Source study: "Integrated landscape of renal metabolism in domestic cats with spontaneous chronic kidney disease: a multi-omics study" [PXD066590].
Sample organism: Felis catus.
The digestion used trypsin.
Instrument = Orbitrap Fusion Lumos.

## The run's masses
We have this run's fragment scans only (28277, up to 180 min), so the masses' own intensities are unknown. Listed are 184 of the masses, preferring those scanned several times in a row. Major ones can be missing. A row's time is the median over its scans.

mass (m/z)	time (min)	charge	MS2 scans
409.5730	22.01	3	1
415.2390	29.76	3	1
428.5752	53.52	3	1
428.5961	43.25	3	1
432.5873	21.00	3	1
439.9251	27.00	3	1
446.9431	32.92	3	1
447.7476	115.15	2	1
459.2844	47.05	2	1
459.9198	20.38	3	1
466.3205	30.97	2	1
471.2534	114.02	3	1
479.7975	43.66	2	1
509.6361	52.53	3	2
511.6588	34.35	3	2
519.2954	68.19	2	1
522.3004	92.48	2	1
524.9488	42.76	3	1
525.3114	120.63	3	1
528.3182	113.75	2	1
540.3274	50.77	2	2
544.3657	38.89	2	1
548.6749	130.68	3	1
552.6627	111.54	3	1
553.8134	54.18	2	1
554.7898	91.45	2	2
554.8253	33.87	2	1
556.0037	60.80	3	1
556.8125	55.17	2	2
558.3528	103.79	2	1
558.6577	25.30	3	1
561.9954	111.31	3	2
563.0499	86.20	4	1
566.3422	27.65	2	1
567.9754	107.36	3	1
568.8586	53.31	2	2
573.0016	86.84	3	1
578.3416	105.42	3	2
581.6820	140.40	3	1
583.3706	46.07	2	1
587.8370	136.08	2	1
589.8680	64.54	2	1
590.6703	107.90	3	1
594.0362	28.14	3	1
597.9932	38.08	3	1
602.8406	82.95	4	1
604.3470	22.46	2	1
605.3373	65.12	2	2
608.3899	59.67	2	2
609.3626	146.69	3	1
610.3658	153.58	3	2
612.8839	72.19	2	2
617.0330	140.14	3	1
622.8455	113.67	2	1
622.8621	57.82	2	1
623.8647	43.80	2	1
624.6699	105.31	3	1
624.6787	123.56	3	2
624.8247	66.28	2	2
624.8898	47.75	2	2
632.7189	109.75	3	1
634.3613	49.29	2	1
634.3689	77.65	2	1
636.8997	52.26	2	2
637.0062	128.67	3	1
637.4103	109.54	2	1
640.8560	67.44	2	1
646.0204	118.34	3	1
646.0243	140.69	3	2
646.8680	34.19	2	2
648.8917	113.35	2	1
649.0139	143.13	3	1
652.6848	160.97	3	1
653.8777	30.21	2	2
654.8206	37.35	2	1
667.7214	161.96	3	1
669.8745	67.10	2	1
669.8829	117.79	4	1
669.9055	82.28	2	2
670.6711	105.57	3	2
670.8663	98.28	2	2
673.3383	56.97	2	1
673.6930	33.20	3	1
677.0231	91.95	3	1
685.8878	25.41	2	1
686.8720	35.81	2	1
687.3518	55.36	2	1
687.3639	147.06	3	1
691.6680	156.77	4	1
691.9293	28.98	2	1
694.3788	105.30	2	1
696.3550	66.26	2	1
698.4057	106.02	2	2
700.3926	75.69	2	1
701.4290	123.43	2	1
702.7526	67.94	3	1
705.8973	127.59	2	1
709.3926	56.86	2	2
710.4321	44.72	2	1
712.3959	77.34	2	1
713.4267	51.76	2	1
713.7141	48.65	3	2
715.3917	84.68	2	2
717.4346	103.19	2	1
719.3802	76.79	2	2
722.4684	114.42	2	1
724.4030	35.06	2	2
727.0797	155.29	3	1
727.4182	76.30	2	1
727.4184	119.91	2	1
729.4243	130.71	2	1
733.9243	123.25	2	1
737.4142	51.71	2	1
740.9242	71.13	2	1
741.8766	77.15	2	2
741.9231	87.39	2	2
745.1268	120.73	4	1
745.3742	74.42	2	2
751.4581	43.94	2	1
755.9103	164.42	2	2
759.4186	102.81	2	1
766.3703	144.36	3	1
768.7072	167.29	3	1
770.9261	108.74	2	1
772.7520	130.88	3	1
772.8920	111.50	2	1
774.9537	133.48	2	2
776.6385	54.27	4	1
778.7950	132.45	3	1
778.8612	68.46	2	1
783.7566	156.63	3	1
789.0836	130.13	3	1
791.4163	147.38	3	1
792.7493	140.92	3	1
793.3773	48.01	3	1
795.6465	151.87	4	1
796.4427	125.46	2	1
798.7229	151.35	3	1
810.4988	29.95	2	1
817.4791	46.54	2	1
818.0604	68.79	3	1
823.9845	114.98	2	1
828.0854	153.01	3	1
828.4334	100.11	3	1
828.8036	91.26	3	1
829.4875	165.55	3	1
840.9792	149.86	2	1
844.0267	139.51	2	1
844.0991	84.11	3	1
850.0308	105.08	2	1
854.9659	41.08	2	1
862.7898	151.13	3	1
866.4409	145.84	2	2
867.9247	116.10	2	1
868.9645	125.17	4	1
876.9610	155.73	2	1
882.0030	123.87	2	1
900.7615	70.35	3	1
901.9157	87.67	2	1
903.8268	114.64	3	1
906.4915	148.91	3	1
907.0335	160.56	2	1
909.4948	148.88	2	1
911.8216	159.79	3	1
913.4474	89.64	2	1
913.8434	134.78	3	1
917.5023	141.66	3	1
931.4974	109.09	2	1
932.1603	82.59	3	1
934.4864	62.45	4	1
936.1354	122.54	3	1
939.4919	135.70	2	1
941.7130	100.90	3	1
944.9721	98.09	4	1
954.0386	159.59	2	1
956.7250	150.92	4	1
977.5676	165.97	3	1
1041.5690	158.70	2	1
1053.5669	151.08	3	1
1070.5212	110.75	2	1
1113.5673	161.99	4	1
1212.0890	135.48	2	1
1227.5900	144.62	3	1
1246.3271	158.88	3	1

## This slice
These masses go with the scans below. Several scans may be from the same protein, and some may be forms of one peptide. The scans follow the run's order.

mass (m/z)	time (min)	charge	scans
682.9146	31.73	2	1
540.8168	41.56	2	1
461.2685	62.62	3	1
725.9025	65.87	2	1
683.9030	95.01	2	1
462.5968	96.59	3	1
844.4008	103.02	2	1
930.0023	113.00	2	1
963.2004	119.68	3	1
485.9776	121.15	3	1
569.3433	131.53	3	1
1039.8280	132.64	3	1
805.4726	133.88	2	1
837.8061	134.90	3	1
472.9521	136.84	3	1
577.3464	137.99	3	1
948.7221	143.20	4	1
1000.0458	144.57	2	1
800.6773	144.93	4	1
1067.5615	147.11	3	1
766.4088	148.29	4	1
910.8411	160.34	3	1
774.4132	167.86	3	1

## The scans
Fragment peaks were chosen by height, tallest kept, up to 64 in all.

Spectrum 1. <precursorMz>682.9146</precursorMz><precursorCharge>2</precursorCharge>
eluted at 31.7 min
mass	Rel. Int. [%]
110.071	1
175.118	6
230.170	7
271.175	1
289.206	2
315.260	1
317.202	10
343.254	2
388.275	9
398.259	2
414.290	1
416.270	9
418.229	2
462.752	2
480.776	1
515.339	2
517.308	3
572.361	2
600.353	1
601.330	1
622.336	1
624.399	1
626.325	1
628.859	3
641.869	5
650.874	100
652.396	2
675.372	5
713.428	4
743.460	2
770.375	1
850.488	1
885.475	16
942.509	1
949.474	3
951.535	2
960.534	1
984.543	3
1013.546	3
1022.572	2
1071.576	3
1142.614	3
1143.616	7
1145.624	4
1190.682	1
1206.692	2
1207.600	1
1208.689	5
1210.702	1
Matches: {"[TMT6plex]-LATHPAGTVLR": 0.90}
Fragment matches:
  175.118 y1
  713.428 y7
  850.488 y8
  951.535 y9
  1022.572 y10
  343.254 b1
  414.290 b2
  515.339 b3
  652.396 b4
  271.175 y2-NH3
  480.776 b8-H2O^2+
  315.260 a1
  624.399 a4
  110.071 imm H
  230.170 intact tag

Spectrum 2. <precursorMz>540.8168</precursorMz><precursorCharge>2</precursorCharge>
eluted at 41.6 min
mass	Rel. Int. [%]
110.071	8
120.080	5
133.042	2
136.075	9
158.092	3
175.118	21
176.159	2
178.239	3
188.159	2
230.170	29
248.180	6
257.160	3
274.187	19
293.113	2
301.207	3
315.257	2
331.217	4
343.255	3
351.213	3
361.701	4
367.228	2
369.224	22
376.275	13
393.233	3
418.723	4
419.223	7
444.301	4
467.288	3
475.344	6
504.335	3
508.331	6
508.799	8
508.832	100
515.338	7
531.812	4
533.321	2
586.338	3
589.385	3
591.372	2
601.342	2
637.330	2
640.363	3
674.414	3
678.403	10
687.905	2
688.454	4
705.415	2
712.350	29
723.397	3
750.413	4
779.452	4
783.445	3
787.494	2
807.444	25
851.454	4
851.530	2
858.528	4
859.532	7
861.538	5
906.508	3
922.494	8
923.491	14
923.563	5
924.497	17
Matches: {"[TMT6plex]-TIAYEVR": 0.98}
Fragment matches:
  175.118 y1
  274.187 y2
  637.330 y5
  750.413 y6
  331.217 b1
  444.301 b2
  515.338 b3
  678.403 b4
  807.444 b5
  906.508 b6
  158.092 y1-NH3
  257.160 y2-NH3
  779.452 a5
  531.812 precursor-H2O^2+
  136.075 imm Y
  230.170 intact tag

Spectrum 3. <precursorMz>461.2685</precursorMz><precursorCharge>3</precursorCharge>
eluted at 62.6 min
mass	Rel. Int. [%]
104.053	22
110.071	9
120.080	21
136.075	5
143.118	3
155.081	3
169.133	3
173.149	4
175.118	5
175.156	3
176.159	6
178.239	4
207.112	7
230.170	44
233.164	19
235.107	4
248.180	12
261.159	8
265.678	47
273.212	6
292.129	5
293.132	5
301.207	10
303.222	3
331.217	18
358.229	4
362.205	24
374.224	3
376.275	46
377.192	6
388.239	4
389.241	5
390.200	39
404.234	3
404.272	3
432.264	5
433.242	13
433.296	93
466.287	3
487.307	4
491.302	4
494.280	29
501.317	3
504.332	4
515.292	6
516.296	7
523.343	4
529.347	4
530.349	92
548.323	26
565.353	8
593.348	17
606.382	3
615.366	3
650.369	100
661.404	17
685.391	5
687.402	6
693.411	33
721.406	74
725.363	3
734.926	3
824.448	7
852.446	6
Matches: {"[TMT6plex]-TYVGAMPGK[TMT6plex]": 0.99}
Fragment matches:
  376.275 y1
  433.296 y2
  530.349 y3
  265.678 y3^2+
  331.217 b1
  494.280 b2
  593.348 b3
  650.369 b4
  721.406 b5
  852.446 b6
  303.222 a1
  466.287 a2
  565.353 a3
  693.411 a5
  824.448 a6
  155.081 int PG
  104.053 imm M
  136.075 imm Y
  230.170 intact tag

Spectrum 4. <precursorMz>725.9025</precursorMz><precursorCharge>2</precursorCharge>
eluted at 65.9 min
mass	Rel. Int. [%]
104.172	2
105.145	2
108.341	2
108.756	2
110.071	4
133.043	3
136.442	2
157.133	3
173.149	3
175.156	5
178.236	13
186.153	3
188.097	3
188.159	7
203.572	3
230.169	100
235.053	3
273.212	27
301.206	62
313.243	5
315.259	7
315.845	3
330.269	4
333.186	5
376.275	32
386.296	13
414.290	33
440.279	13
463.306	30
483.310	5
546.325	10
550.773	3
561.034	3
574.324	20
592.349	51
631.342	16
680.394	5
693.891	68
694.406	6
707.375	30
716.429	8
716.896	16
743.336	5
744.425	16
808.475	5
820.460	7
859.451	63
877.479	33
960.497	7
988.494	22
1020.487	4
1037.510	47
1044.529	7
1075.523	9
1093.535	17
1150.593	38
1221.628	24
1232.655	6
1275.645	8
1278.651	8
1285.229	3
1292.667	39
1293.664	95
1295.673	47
Matches: {"[TMT6plex]-ALC[Carbamidomethyl]GLDESK[TMT6plex]": 0.99}
Fragment matches:
  376.275 y1
  463.306 y2
  592.349 y3
  707.375 y4
  820.460 y5
  877.479 y6
  1037.510 y7
  1150.593 y8
  301.206 b1
  414.290 b2
  574.324 b3
  631.342 b4
  744.425 b5
  859.451 b6
  988.494 b7
  1075.523 b8
  1020.487 y7-NH3
  273.212 a1
  386.296 a2
  546.325 a3
  716.429 a5
  960.497 a7
  716.896 precursor-H2O^2+
  133.043 imm C(cam)
  230.169 intact tag

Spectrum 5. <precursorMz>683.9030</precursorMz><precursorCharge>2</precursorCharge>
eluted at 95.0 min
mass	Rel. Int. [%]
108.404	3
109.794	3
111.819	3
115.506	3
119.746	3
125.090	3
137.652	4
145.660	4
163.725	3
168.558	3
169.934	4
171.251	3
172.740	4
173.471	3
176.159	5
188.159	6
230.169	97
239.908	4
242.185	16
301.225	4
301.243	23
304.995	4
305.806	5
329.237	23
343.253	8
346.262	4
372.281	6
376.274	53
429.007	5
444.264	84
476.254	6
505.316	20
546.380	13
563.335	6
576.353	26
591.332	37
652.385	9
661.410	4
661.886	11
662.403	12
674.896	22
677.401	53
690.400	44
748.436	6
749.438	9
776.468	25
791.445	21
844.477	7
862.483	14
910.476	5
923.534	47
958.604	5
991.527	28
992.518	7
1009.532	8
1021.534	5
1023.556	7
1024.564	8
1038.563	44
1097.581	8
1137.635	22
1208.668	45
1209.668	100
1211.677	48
Matches: {"[TMT6plex]-VDFVTAEK[TMT6plex]": 0.99}
Fragment matches:
  376.274 y1
  505.316 y2
  576.353 y3
  677.401 y4
  776.468 y5
  923.534 y6
  1038.563 y7
  329.237 b1
  444.264 b2
  591.332 b3
  690.400 b4
  791.445 b5
  862.483 b6
  991.527 b7
  1021.534 y7-NH3
  844.477 b6-H2O
  301.243 a1
  563.335 a3
  662.403 a4
  674.896 precursor-H2O^2+
  230.169 intact tag

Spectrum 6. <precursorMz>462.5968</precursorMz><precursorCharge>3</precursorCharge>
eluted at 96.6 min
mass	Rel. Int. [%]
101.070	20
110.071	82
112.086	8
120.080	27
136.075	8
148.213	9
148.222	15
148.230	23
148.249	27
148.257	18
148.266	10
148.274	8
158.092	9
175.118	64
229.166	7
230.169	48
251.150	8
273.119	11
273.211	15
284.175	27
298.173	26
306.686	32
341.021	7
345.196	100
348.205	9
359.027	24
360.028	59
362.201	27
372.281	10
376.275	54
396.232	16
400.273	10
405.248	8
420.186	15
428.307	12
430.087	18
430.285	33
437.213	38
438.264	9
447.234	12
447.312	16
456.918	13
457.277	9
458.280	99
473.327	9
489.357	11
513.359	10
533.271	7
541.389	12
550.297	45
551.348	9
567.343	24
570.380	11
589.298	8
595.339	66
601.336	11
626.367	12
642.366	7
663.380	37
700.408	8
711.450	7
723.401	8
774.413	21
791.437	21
Matches: {"[TMT6plex]-DIHQLIFDR": 0.99}
Fragment matches:
  175.118 y1
  437.213 y3
  550.297 y4
  663.380 y5
  791.437 y6
  345.196 b1
  458.280 b2
  595.339 b3
  298.173 b3^2+
  723.401 b4
  362.201 b4^2+
  158.092 y1-NH3
  273.119 y2-NH3
  420.186 y3-NH3
  533.271 y4-NH3
  774.413 y6-NH3
  430.285 a2
  567.343 a3
  456.918 precursor-NH3^3+
  251.150 int IH
  101.070 imm Q
  110.071 imm H
  112.086 imm R-NH3
  120.080 imm F
  230.169 intact tag

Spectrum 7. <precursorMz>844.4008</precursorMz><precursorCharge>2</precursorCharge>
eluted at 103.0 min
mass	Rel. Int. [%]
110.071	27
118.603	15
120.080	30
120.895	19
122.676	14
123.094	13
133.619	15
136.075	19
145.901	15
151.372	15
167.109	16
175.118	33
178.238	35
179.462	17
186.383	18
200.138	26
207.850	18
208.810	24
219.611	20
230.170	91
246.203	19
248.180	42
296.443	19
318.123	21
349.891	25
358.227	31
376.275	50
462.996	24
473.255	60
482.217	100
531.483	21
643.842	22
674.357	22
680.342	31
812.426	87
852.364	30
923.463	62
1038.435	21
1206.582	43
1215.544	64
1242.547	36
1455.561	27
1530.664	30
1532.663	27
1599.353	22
Matches: {"[TMT6plex]-QDYSISPADFC[Carbamidomethyl]R": 0.99}
Fragment matches:
  175.118 y1
  482.217 y3
  852.364 y7
  1215.544 y10
  358.227 b1
  473.255 b2
  923.463 b6
  1206.582 b9
  318.123 y2-NH3
  120.080 imm F
  136.075 imm Y
  230.170 intact tag

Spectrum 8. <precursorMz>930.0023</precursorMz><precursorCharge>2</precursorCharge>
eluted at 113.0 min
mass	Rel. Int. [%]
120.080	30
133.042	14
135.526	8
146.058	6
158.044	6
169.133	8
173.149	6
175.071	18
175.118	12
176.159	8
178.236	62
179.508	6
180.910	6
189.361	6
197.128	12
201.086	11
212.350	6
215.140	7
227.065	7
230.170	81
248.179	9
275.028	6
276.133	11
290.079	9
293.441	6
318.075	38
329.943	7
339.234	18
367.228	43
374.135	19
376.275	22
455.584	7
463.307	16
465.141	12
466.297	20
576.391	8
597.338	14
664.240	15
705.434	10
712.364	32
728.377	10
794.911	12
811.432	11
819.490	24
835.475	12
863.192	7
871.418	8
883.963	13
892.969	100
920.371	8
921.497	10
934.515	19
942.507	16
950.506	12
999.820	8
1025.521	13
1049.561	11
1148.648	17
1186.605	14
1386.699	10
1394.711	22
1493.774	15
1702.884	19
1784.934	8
Matches: {"[TMT6plex]-HVMDVVDEELSK[TMT6plex]": 0.99}
Fragment matches:
  376.275 y1
  463.307 y2
  576.391 y3
  705.434 y4
  367.228 b1
  466.297 b2
  597.338 b3
  712.364 b4
  811.432 b5
  1025.521 b7
  339.234 a1
  921.497 precursor-NH3^2+
  230.170 intact tag

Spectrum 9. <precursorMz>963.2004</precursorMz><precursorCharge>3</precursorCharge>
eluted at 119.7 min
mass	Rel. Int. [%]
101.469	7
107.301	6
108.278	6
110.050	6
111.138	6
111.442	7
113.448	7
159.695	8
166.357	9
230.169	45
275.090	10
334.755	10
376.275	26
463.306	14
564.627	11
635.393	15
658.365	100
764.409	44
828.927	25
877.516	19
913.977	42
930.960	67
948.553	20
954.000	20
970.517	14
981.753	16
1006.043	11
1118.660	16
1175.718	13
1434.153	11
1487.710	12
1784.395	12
Matches: {"[TMT6plex]-AVK[TMT6plex]EEGQDPDELGIALEATSK[TMT6plex]": 0.99}
Fragment matches:
  376.275 y1
  463.306 y2
  635.393 y4
  877.516 y6
  948.553 y7
  1118.660 y9
  658.365 b8^2+
  764.409 b10^2+
  828.927 b11^2+
  913.977 b13^2+
  970.517 b14^2+
  1006.043 b15^2+
  230.169 intact tag

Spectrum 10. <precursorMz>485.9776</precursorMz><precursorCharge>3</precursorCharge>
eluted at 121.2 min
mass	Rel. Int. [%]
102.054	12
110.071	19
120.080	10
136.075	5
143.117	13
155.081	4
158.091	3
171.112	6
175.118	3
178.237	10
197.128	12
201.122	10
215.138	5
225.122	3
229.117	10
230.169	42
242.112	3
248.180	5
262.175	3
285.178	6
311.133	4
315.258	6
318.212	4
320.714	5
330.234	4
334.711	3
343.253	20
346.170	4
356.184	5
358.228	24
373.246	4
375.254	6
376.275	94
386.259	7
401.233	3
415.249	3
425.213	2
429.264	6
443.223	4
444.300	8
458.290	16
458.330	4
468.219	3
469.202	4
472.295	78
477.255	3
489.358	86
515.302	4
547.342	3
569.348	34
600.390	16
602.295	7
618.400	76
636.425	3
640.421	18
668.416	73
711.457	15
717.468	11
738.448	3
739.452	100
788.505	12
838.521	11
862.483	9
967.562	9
Matches: {"[TMT6plex]-LEPVAVELK[TMT6plex]": 0.99}
Fragment matches:
  376.275 y1
  489.358 y2
  618.400 y3
  717.468 y4
  788.505 y5
  343.253 b1
  472.295 b2
  569.348 b3
  668.416 b4
  739.452 b5
  838.521 b6
  967.562 b7
  600.390 y3-H2O
  315.258 a1
  640.421 a4
  711.457 a5
  143.117 int VA-CO
  171.112 int VA
  197.128 int PV
  201.122 int VE-CO
  229.117 int VE
  102.054 imm E
  230.169 intact tag

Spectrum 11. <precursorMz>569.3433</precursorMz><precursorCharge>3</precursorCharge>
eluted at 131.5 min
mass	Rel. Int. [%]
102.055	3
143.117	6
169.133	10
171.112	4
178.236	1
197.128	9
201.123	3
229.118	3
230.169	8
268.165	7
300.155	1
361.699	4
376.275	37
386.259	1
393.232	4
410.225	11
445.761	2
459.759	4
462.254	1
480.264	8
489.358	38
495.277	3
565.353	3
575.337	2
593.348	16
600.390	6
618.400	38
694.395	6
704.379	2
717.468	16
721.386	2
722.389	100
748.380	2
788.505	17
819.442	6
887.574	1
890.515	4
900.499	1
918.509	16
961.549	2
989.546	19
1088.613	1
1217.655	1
Compared with scan 10, this peptide measures about 250.10 Da heavier. The peaks in common include scan 10's y1, y2, y3, y4 and y5. Shifted by that mass: that scan's b1 to 593.348 (b3 here), b2 to 722.389 (b4 here), b3 to 819.442 (b5 here), b4 to 918.509 (b6 here), b5 to 989.546 (b7 here).
Matches: {"[TMT6plex]-YSLEPVAVELK[TMT6plex]": 0.99}
Fragment matches:
  376.275 y1
  489.358 y2
  618.400 y3
  717.468 y4
  788.505 y5
  887.574 y6
  393.232 b1
  480.264 b2
  593.348 b3
  722.389 b4
  819.442 b5
  918.509 b6
  989.546 b7
  1088.613 b8
  1217.655 b9
  600.390 y3-H2O
  462.254 b2-H2O
  575.337 b3-H2O
  704.379 b4-H2O
  900.499 b6-H2O
  565.353 a3
  694.395 a4
  890.515 a6
  961.549 a7
  143.117 int VA-CO
  169.133 int PV-CO
  171.112 int VA
  197.128 int PV
  201.123 int SL
  229.118 int VE
  268.165 int PVA
  300.155 int AVE
  102.055 imm E
  230.169 intact tag

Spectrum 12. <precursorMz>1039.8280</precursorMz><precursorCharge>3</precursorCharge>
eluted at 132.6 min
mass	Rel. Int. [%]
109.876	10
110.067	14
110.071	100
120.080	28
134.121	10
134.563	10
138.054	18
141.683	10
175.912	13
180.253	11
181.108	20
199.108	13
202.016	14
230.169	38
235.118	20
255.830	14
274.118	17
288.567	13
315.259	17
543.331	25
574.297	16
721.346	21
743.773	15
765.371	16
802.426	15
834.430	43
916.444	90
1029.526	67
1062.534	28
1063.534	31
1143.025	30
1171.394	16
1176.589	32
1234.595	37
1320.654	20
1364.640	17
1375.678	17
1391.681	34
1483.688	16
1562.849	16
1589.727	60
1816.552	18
Matches: {"[TMT6plex]-LAEEEDLFGSAHPEEGDLDLASESTAR": 0.90}
Fragment matches:
  721.346 y7
  834.430 y8
  1062.534 y10
  1234.595 y12
  1589.727 y15
  543.331 b3
  916.444 b6
  1029.526 b7
  1176.589 b8
  1320.654 b10
  1391.681 b11
  315.259 a1
  235.118 int HP
  110.071 imm H
  120.080 imm F
  230.169 intact tag
  1063.534 y10 isotope

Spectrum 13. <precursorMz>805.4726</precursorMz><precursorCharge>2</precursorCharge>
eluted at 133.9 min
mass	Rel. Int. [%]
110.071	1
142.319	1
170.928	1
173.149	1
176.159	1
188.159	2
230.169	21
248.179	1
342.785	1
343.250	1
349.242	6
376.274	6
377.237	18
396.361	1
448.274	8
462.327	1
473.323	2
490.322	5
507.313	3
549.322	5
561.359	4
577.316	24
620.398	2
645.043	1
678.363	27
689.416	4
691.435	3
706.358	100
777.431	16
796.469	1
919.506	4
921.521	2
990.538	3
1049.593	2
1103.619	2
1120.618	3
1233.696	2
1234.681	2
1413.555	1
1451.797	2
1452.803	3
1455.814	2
Matches: {"[TMT6plex]-FLAQTEALMK[TMT6plex]": 0.99}
Fragment matches:
  376.274 y1
  507.313 y2
  620.398 y3
  691.435 y4
  921.521 y6
  1049.593 y7
  1120.618 y8
  1233.696 y9
  377.237 b1
  490.322 b2
  561.359 b3
  689.416 b4
  919.506 b6
  990.538 b7
  1103.619 b8
  349.242 a1
  462.327 a2
  796.469 precursor-H2O^2+
  230.169 intact tag

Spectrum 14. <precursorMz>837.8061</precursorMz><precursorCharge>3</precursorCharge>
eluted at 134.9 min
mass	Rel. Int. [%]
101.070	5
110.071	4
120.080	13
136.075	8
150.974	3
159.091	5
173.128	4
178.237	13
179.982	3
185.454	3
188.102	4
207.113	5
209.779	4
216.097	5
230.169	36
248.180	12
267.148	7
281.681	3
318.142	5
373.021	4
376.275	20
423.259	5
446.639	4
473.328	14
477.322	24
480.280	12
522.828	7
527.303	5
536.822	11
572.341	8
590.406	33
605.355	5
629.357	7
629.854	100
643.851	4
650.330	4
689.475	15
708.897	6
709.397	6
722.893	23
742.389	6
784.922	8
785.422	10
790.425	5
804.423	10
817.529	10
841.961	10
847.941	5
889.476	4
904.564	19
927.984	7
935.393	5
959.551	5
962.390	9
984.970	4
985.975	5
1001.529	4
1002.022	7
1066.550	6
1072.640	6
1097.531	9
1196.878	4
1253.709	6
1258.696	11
Matches: {"[TMT6plex]-K[TMT6plex]EENLADWYSQVITK[TMT6plex]": 0.99}
Fragment matches:
  376.275 y1
  477.322 y2
  590.406 y3
  689.475 y4
  817.529 y5
  904.564 y6
  1253.709 y8
  423.259 b3^2+
  959.551 b4
  480.280 b4^2+
  1072.640 b5
  536.822 b5^2+
  572.341 b6^2+
  1258.696 b7
  629.854 b7^2+
  722.893 b8^2+
  804.423 b9^2+
  847.941 b10^2+
  188.102 int SQ-CO
  216.097 int SQ
  101.070 imm Q
  136.075 imm Y
  159.091 imm W
  230.169 intact tag

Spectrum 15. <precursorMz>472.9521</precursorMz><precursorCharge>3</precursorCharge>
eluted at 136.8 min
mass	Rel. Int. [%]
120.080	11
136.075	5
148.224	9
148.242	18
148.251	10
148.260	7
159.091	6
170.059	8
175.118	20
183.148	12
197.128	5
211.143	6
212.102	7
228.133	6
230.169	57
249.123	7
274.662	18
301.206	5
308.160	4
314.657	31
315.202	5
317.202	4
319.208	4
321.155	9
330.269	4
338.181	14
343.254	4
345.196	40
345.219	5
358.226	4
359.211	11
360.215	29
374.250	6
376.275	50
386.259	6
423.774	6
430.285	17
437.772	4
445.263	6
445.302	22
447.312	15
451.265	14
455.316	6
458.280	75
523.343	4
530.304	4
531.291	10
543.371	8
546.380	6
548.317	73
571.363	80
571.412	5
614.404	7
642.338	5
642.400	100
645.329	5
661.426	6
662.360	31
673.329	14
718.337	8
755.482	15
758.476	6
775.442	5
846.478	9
Matches: {"[TMT6plex]-DIIALNPLYR": 0.99}
Fragment matches:
  175.118 y1
  338.181 y2
  451.265 y3
  548.317 y4
  274.662 y4^2+
  662.360 y5
  775.442 y6
  846.478 y7
  345.196 b1
  458.280 b2
  571.363 b3
  642.400 b4
  755.482 b5
  321.155 y2-NH3
  530.304 y4-H2O
  531.291 y4-NH3
  645.329 y5-NH3
  317.202 a1
  430.285 a2
  543.371 a3
  614.404 a4
  183.148 int PL-CO
  211.143 int PL
  212.102 int NP
  228.133 int LN
  136.075 imm Y
  230.169 intact tag

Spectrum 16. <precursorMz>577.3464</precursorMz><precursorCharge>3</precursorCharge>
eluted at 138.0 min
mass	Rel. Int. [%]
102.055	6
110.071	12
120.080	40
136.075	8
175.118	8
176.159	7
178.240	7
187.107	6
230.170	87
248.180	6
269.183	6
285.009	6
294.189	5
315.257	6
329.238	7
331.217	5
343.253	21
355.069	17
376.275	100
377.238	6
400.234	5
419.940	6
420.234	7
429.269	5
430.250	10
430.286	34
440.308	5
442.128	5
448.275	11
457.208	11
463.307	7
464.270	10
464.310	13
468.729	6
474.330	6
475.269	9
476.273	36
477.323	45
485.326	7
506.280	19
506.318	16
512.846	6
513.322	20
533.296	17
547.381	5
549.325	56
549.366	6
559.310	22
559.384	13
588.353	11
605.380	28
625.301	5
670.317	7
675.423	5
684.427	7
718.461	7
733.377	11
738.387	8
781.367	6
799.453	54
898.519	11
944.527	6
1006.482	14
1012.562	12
Matches: {"[TMT6plex]-LPPFDVNLQTK[TMT6plex]": 0.99}
Fragment matches:
  376.275 y1
  477.323 y2
  605.380 y3
  718.461 y4
  343.253 b1
  440.308 b2
  684.427 b4
  799.453 b5
  898.519 b6
  1012.562 b7
  588.353 y3-NH3
  294.189 y3-H2O^2+
  315.257 a1
  457.208 int PPFD
  670.317 int PPFDVN
  120.080 imm F
  230.170 intact tag

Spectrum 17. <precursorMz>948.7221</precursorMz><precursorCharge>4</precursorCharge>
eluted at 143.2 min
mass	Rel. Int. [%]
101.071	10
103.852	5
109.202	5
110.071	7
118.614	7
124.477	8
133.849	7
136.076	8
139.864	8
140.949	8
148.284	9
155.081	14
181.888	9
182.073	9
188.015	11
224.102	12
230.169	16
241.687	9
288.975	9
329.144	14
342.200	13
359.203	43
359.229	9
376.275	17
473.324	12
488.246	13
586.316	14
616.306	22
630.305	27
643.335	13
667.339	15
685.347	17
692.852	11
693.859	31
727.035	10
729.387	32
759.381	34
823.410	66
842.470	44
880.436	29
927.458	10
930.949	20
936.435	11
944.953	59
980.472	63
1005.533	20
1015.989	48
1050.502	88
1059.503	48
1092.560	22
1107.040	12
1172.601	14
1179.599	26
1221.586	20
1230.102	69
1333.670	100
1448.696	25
Matches: {"[TMT6plex]-REDAITQQNTMQNEAASLLDPGSSYLLQEPSR": 0.99}
Fragment matches:
  359.203 y3
  488.246 y4
  616.306 y5
  729.387 y6
  842.470 y7
  1005.533 y8
  1092.560 y9
  1179.599 y10
  1333.670 y12
  667.339 y12^2+
  1448.696 y13
  586.316 b8^2+
  643.335 b9^2+
  693.859 b10^2+
  759.381 b11^2+
  823.410 b12^2+
  880.436 b13^2+
  944.953 b14^2+
  980.472 b15^2+
  1015.989 b16^2+
  1059.503 b17^2+
  1230.102 b20^2+
  685.347 b10-NH3^2+
  936.435 b14-NH3^2+
  1050.502 b17-H2O^2+
  1107.040 b18-H2O^2+
  1221.586 b20-NH3^2+
  155.081 int PG
  329.144 int PGSS
  342.200 int LLD
  101.071 imm Q
  136.076 imm Y
  230.169 intact tag

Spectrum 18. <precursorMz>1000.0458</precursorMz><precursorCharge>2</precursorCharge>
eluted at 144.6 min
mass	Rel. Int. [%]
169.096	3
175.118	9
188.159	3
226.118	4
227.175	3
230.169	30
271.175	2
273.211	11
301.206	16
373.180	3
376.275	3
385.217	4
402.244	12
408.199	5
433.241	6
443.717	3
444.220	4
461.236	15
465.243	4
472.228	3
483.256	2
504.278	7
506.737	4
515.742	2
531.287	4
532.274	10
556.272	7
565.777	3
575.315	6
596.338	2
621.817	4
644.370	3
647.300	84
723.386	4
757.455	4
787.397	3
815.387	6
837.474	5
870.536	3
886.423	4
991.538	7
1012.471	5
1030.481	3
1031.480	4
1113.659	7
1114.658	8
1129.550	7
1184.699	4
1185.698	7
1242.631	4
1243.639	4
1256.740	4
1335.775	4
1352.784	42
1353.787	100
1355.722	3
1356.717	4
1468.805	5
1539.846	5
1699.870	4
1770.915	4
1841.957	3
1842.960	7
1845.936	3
Matches: {"[TMT6plex]-AC[Carbamidomethyl]ADPAAGSVILLENLR": 0.99}
Fragment matches:
  175.118 y1
  402.244 y3
  531.287 y4
  644.370 y5
  757.455 y6
  870.536 y7
  1113.659 y10
  1184.699 y11
  1352.784 y13
  301.206 b1
  461.236 b2
  532.274 b3
  647.300 b4
  815.387 b6
  886.423 b7
  1030.481 b9
  1129.550 b10
  1242.631 b11
  1355.722 b12
  1468.805 b13
  271.175 y2-NH3
  385.217 y3-NH3
  1012.471 b9-H2O
  273.211 a1
  433.241 a2
  504.278 a3
  787.397 a6
  991.538 precursor-NH3^2+
  169.096 int PA
  227.175 int IL
  483.256 int PAAGSV
  230.169 intact tag
  1114.658 y10 isotope
  1243.639 b11 isotope

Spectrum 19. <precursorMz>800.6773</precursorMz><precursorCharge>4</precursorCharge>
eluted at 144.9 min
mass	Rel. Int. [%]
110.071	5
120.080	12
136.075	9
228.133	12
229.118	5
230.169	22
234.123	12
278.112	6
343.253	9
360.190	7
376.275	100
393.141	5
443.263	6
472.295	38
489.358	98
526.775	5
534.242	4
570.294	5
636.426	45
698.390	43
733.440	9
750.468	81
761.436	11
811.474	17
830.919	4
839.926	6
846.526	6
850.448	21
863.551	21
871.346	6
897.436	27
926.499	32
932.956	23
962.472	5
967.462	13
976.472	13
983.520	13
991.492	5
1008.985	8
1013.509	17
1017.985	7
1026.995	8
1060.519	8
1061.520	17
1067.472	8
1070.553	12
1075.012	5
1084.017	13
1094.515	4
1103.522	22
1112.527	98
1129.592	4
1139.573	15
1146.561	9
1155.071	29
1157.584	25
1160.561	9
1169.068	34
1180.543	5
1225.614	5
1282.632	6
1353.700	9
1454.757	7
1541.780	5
Matches: {"[TMT6plex]-IEPELDGSSPVTSHDASTNGLINFIK[TMT6plex]": 0.99}
Fragment matches:
  376.275 y1
  489.358 y2
  636.426 y3
  750.468 y4
  863.551 y5
  343.253 b1
  472.295 b2
  698.390 b4
  811.474 b5
  926.499 b6
  983.520 b7
  1070.553 b8
  1157.584 b9
  1353.700 b11
  1454.757 b12
  1541.780 b13
  839.926 b14^2+
  897.436 b15^2+
  932.956 b16^2+
  976.472 b17^2+
  1026.995 b18^2+
  1084.017 b19^2+
  1112.527 b20^2+
  1169.068 b21^2+
  1225.614 b22^2+
  1282.632 b23^2+
  733.440 y4-NH3
  846.526 y5-NH3
  1139.573 b9-H2O
  830.919 b14-H2O^2+
  967.462 b17-H2O^2+
  1017.985 b18-H2O^2+
  1075.012 b19-H2O^2+
  1103.522 b20-H2O^2+
  1160.561 b21-NH3^2+
  1129.592 a9
  228.133 int IN
  229.118 int LD
  110.071 imm H
  120.080 imm F
  230.169 intact tag

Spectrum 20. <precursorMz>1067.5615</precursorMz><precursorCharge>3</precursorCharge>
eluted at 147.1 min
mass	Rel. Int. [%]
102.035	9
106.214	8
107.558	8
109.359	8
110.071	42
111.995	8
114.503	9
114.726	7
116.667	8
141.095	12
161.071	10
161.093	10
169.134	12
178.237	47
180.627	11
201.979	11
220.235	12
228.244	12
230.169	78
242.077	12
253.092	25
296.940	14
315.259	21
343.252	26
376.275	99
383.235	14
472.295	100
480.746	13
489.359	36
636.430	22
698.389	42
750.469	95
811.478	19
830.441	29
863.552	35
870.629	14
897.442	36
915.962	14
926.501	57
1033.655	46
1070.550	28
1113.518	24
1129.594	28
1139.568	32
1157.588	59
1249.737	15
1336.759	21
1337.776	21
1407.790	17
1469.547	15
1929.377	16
Against scan 19, this peptide measures about 0.98 Da heavier. The peaks in common include scan 19's b8, b9, b15^2+, y1, y2, y3, y4 and y5.
Matches: {"[TMT6plex]-IEPELDGSSPVTSHDASTN[Deamidated]GLINFIK[TMT6plex]": 0.98}
Fragment matches:
  376.275 y1
  489.359 y2
  636.430 y3
  750.469 y4
  863.552 y5
  1033.655 y7
  1249.737 y9
  1336.759 y10
  1407.790 y11
  830.441 y13^2+
  343.252 b1
  472.295 b2
  698.389 b4
  811.478 b5
  926.501 b6
  1070.550 b8
  1157.588 b9
  897.442 b15^2+
  915.962 y15-NH3^2+
  1139.568 b9-H2O
  315.259 a1
  1129.594 a9
  253.092 int HD
  110.071 imm H
  230.169 intact tag

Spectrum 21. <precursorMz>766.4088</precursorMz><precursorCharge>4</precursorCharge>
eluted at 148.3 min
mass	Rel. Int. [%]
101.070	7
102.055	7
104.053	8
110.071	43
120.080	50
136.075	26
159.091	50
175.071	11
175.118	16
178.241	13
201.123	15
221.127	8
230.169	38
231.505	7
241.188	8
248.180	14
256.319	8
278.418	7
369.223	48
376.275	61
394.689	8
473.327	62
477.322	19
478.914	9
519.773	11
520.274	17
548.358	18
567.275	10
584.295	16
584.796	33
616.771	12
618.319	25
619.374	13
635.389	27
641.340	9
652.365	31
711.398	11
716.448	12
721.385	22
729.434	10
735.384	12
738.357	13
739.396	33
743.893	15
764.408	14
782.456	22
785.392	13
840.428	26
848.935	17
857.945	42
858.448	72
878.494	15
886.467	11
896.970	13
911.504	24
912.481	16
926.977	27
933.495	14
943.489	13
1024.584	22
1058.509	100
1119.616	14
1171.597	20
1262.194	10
Matches: {"[TMT6plex]-LYGSNLLEHTEIDHWLEFSATK[TMT6plex] isolated at M+1": 0.99}
Fragment matches:
  376.275 y1
  477.322 y2
  548.358 y3
  635.389 y4
  782.456 y5
  911.504 y6
  1024.584 y7
  764.408 b5
  1119.616 b8
  743.893 b11^2+
  857.945 b13^2+
  735.384 b11-NH3^2+
  848.935 b13-H2O^2+
  102.055 imm E
  110.071 imm H
  120.080 imm F
  136.075 imm Y
  159.091 imm W
  230.169 intact tag
  858.448 b13^2+ isotope

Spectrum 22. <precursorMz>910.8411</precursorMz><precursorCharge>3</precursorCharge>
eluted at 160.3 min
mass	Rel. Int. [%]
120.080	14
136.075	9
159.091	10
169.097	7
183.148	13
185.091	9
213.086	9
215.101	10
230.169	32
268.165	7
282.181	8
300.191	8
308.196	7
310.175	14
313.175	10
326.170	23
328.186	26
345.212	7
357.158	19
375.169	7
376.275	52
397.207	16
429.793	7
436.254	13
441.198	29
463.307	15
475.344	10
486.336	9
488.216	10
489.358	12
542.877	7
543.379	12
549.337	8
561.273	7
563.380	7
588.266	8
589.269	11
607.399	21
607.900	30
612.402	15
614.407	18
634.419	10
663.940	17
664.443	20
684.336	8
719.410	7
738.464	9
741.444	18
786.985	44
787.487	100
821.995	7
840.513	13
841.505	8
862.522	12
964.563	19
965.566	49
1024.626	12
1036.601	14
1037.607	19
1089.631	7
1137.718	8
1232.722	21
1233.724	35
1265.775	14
Matches: {"[Acetyl]-ATLC[Carbamidomethyl]LTVNAGDPPLGALLAVEHVK[TMT6plex]": 0.99}
Fragment matches:
  376.275 y1
  475.344 y2
  612.402 y3
  741.444 y4
  840.513 y5
  1024.626 y7
  1137.718 y8
  1265.775 y10
  738.464 y12^2+
  786.985 y13^2+
  215.101 b2
  328.186 b3
  488.216 b4
  310.175 b3-H2O
  684.336 b6-H2O
  300.191 a3
  268.165 int PLG
  308.196 int PPL
  357.158 int TLC[Carbamidomethyl]-H2O
  375.169 int TLC[Carbamidomethyl]
  436.254 int PPLGA
  549.337 int PPLGAL
  230.169 intact tag

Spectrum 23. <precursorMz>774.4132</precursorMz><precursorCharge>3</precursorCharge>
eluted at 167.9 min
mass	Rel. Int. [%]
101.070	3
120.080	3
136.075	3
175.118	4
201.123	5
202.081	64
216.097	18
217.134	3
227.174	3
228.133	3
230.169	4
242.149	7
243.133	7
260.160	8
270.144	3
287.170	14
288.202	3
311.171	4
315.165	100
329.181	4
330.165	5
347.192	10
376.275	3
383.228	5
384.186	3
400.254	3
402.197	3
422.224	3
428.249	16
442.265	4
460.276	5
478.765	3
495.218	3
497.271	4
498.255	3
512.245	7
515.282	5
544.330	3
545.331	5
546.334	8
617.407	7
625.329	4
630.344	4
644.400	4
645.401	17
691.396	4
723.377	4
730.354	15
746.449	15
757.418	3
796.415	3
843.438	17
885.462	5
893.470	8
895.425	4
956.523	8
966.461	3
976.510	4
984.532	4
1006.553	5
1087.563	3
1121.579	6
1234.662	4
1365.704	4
Matches: {"[TMT6plex]-GAGAEDLIMLDIYAIEELR": 0.99}
Fragment matches:
  175.118 y1
  288.202 y2
  893.470 y7
  1006.553 y8
  1121.579 y9
  1234.662 y10
  1365.704 y11
  730.354 b6
  843.438 b7
  956.523 b8
  1087.563 b9
  136.075 imm Y
  230.169 intact tag

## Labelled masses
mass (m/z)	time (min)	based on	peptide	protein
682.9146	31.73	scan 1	[TMT6plex]-LATHPAGTVLR	ISG15
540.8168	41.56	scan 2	[TMT6plex]-TIAYEVR	ISG15
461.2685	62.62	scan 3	[TMT6plex]-TYVGAMPGK[TMT6plex]	LONP1
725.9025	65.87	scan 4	[TMT6plex]-ALC[Carbamidomethyl]GLDESK[TMT6plex]	LONP1
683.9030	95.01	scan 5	[TMT6plex]-VDFVTAEK[TMT6plex]	PGK1
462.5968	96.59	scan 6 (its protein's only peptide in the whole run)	[TMT6plex]-DIHQLIFDR	AOC3 (rests on one peptide)
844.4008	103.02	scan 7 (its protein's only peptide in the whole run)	[TMT6plex]-QDYSISPADFC[Carbamidomethyl]R	RHOT1 (rests on one peptide)
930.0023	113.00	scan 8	[TMT6plex]-HVMDVVDEELSK[TMT6plex]	LONP1
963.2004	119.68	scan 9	[TMT6plex]-AVK[TMT6plex]EEGQDPDELGIALEATSK[TMT6plex]	SAFB2
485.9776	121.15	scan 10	[TMT6plex]-LEPVAVELK[TMT6plex]	PGK1
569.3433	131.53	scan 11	[TMT6plex]-YSLEPVAVELK[TMT6plex]	PGK1
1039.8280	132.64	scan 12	[TMT6plex]-LAEEEDLFGSAHPEEGDLDLASESTAR	SAFB2
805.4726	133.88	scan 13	[TMT6plex]-FLAQTEALMK[TMT6plex]	GPI
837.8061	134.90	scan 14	[TMT6plex]-K[TMT6plex]EENLADWYSQVITK[TMT6plex]	EPRS1
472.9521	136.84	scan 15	[TMT6plex]-DIIALNPLYR	LONP1
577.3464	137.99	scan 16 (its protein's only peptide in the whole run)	[TMT6plex]-LPPFDVNLQTK[TMT6plex]	ALG12 (rests on one peptide)
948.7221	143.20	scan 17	[TMT6plex]-REDAITQQNTMQNEAASLLDPGSSYLLQEPSR	PAWR
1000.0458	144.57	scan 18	[TMT6plex]-AC[Carbamidomethyl]ADPAAGSVILLENLR	PGK1
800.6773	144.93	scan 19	[TMT6plex]-IEPELDGSSPVTSHDASTNGLINFIK[TMT6plex]	GPI
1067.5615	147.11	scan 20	[TMT6plex]-IEPELDGSSPVTSHDASTN[Deamidated]GLINFIK[TMT6plex]	GPI
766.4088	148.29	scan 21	[TMT6plex]-LYGSNLLEHTEIDHWLEFSATK[TMT6plex] isolated at M+1	EPRS1
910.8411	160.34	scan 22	[Acetyl]-ATLC[Carbamidomethyl]LTVNAGDPPLGALLAVEHVK[TMT6plex]	EPRS1
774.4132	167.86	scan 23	[TMT6plex]-GAGAEDLIMLDIYAIEELR	AARS1

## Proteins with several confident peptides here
- Scans 1 and 2: 2 peptides of Ubiquitin-like protein ISG15 (ISG15, B3IX46). These scans cover residues 45-55 and 93-99 of its 157 residues.
- Scans 3, 4, 8 and 15: 4 peptides of Lon protease homolog, mitochondrial (LONP1, A0ABI7ZML1). These scans cover residues 303-312, 434-445, 565-573 and 681-689 of its 960 residues.
- Scans 5, 10, 11 and 18: 4 peptides of Phosphoglycerate kinase (PGK1, A0ABI7VS79). These scans cover residues 76-86, 107-123 and 284-291 of its 417 residues.
- Scans 9 and 12: 2 peptides of Scaffold attachment factor B2 (SAFB2, A0ABI7ZP83). These scans cover residues 166-186 and 356-382 of its 1048 residues.
- Scans 13, 19 and 20: 2 peptides of Glucose-6-phosphate isomerase (GPI, A0ABI7XMM7). These scans cover residues 509-518 and 605-630 of its 638 residues.
- Scans 14, 21 and 22: 3 peptides of Glutamate--tRNA ligase (EPRS1, A0ABI7W2Q3). These scans cover residues 2-25, 67-88 and 1026-1040 of its 1576 residues.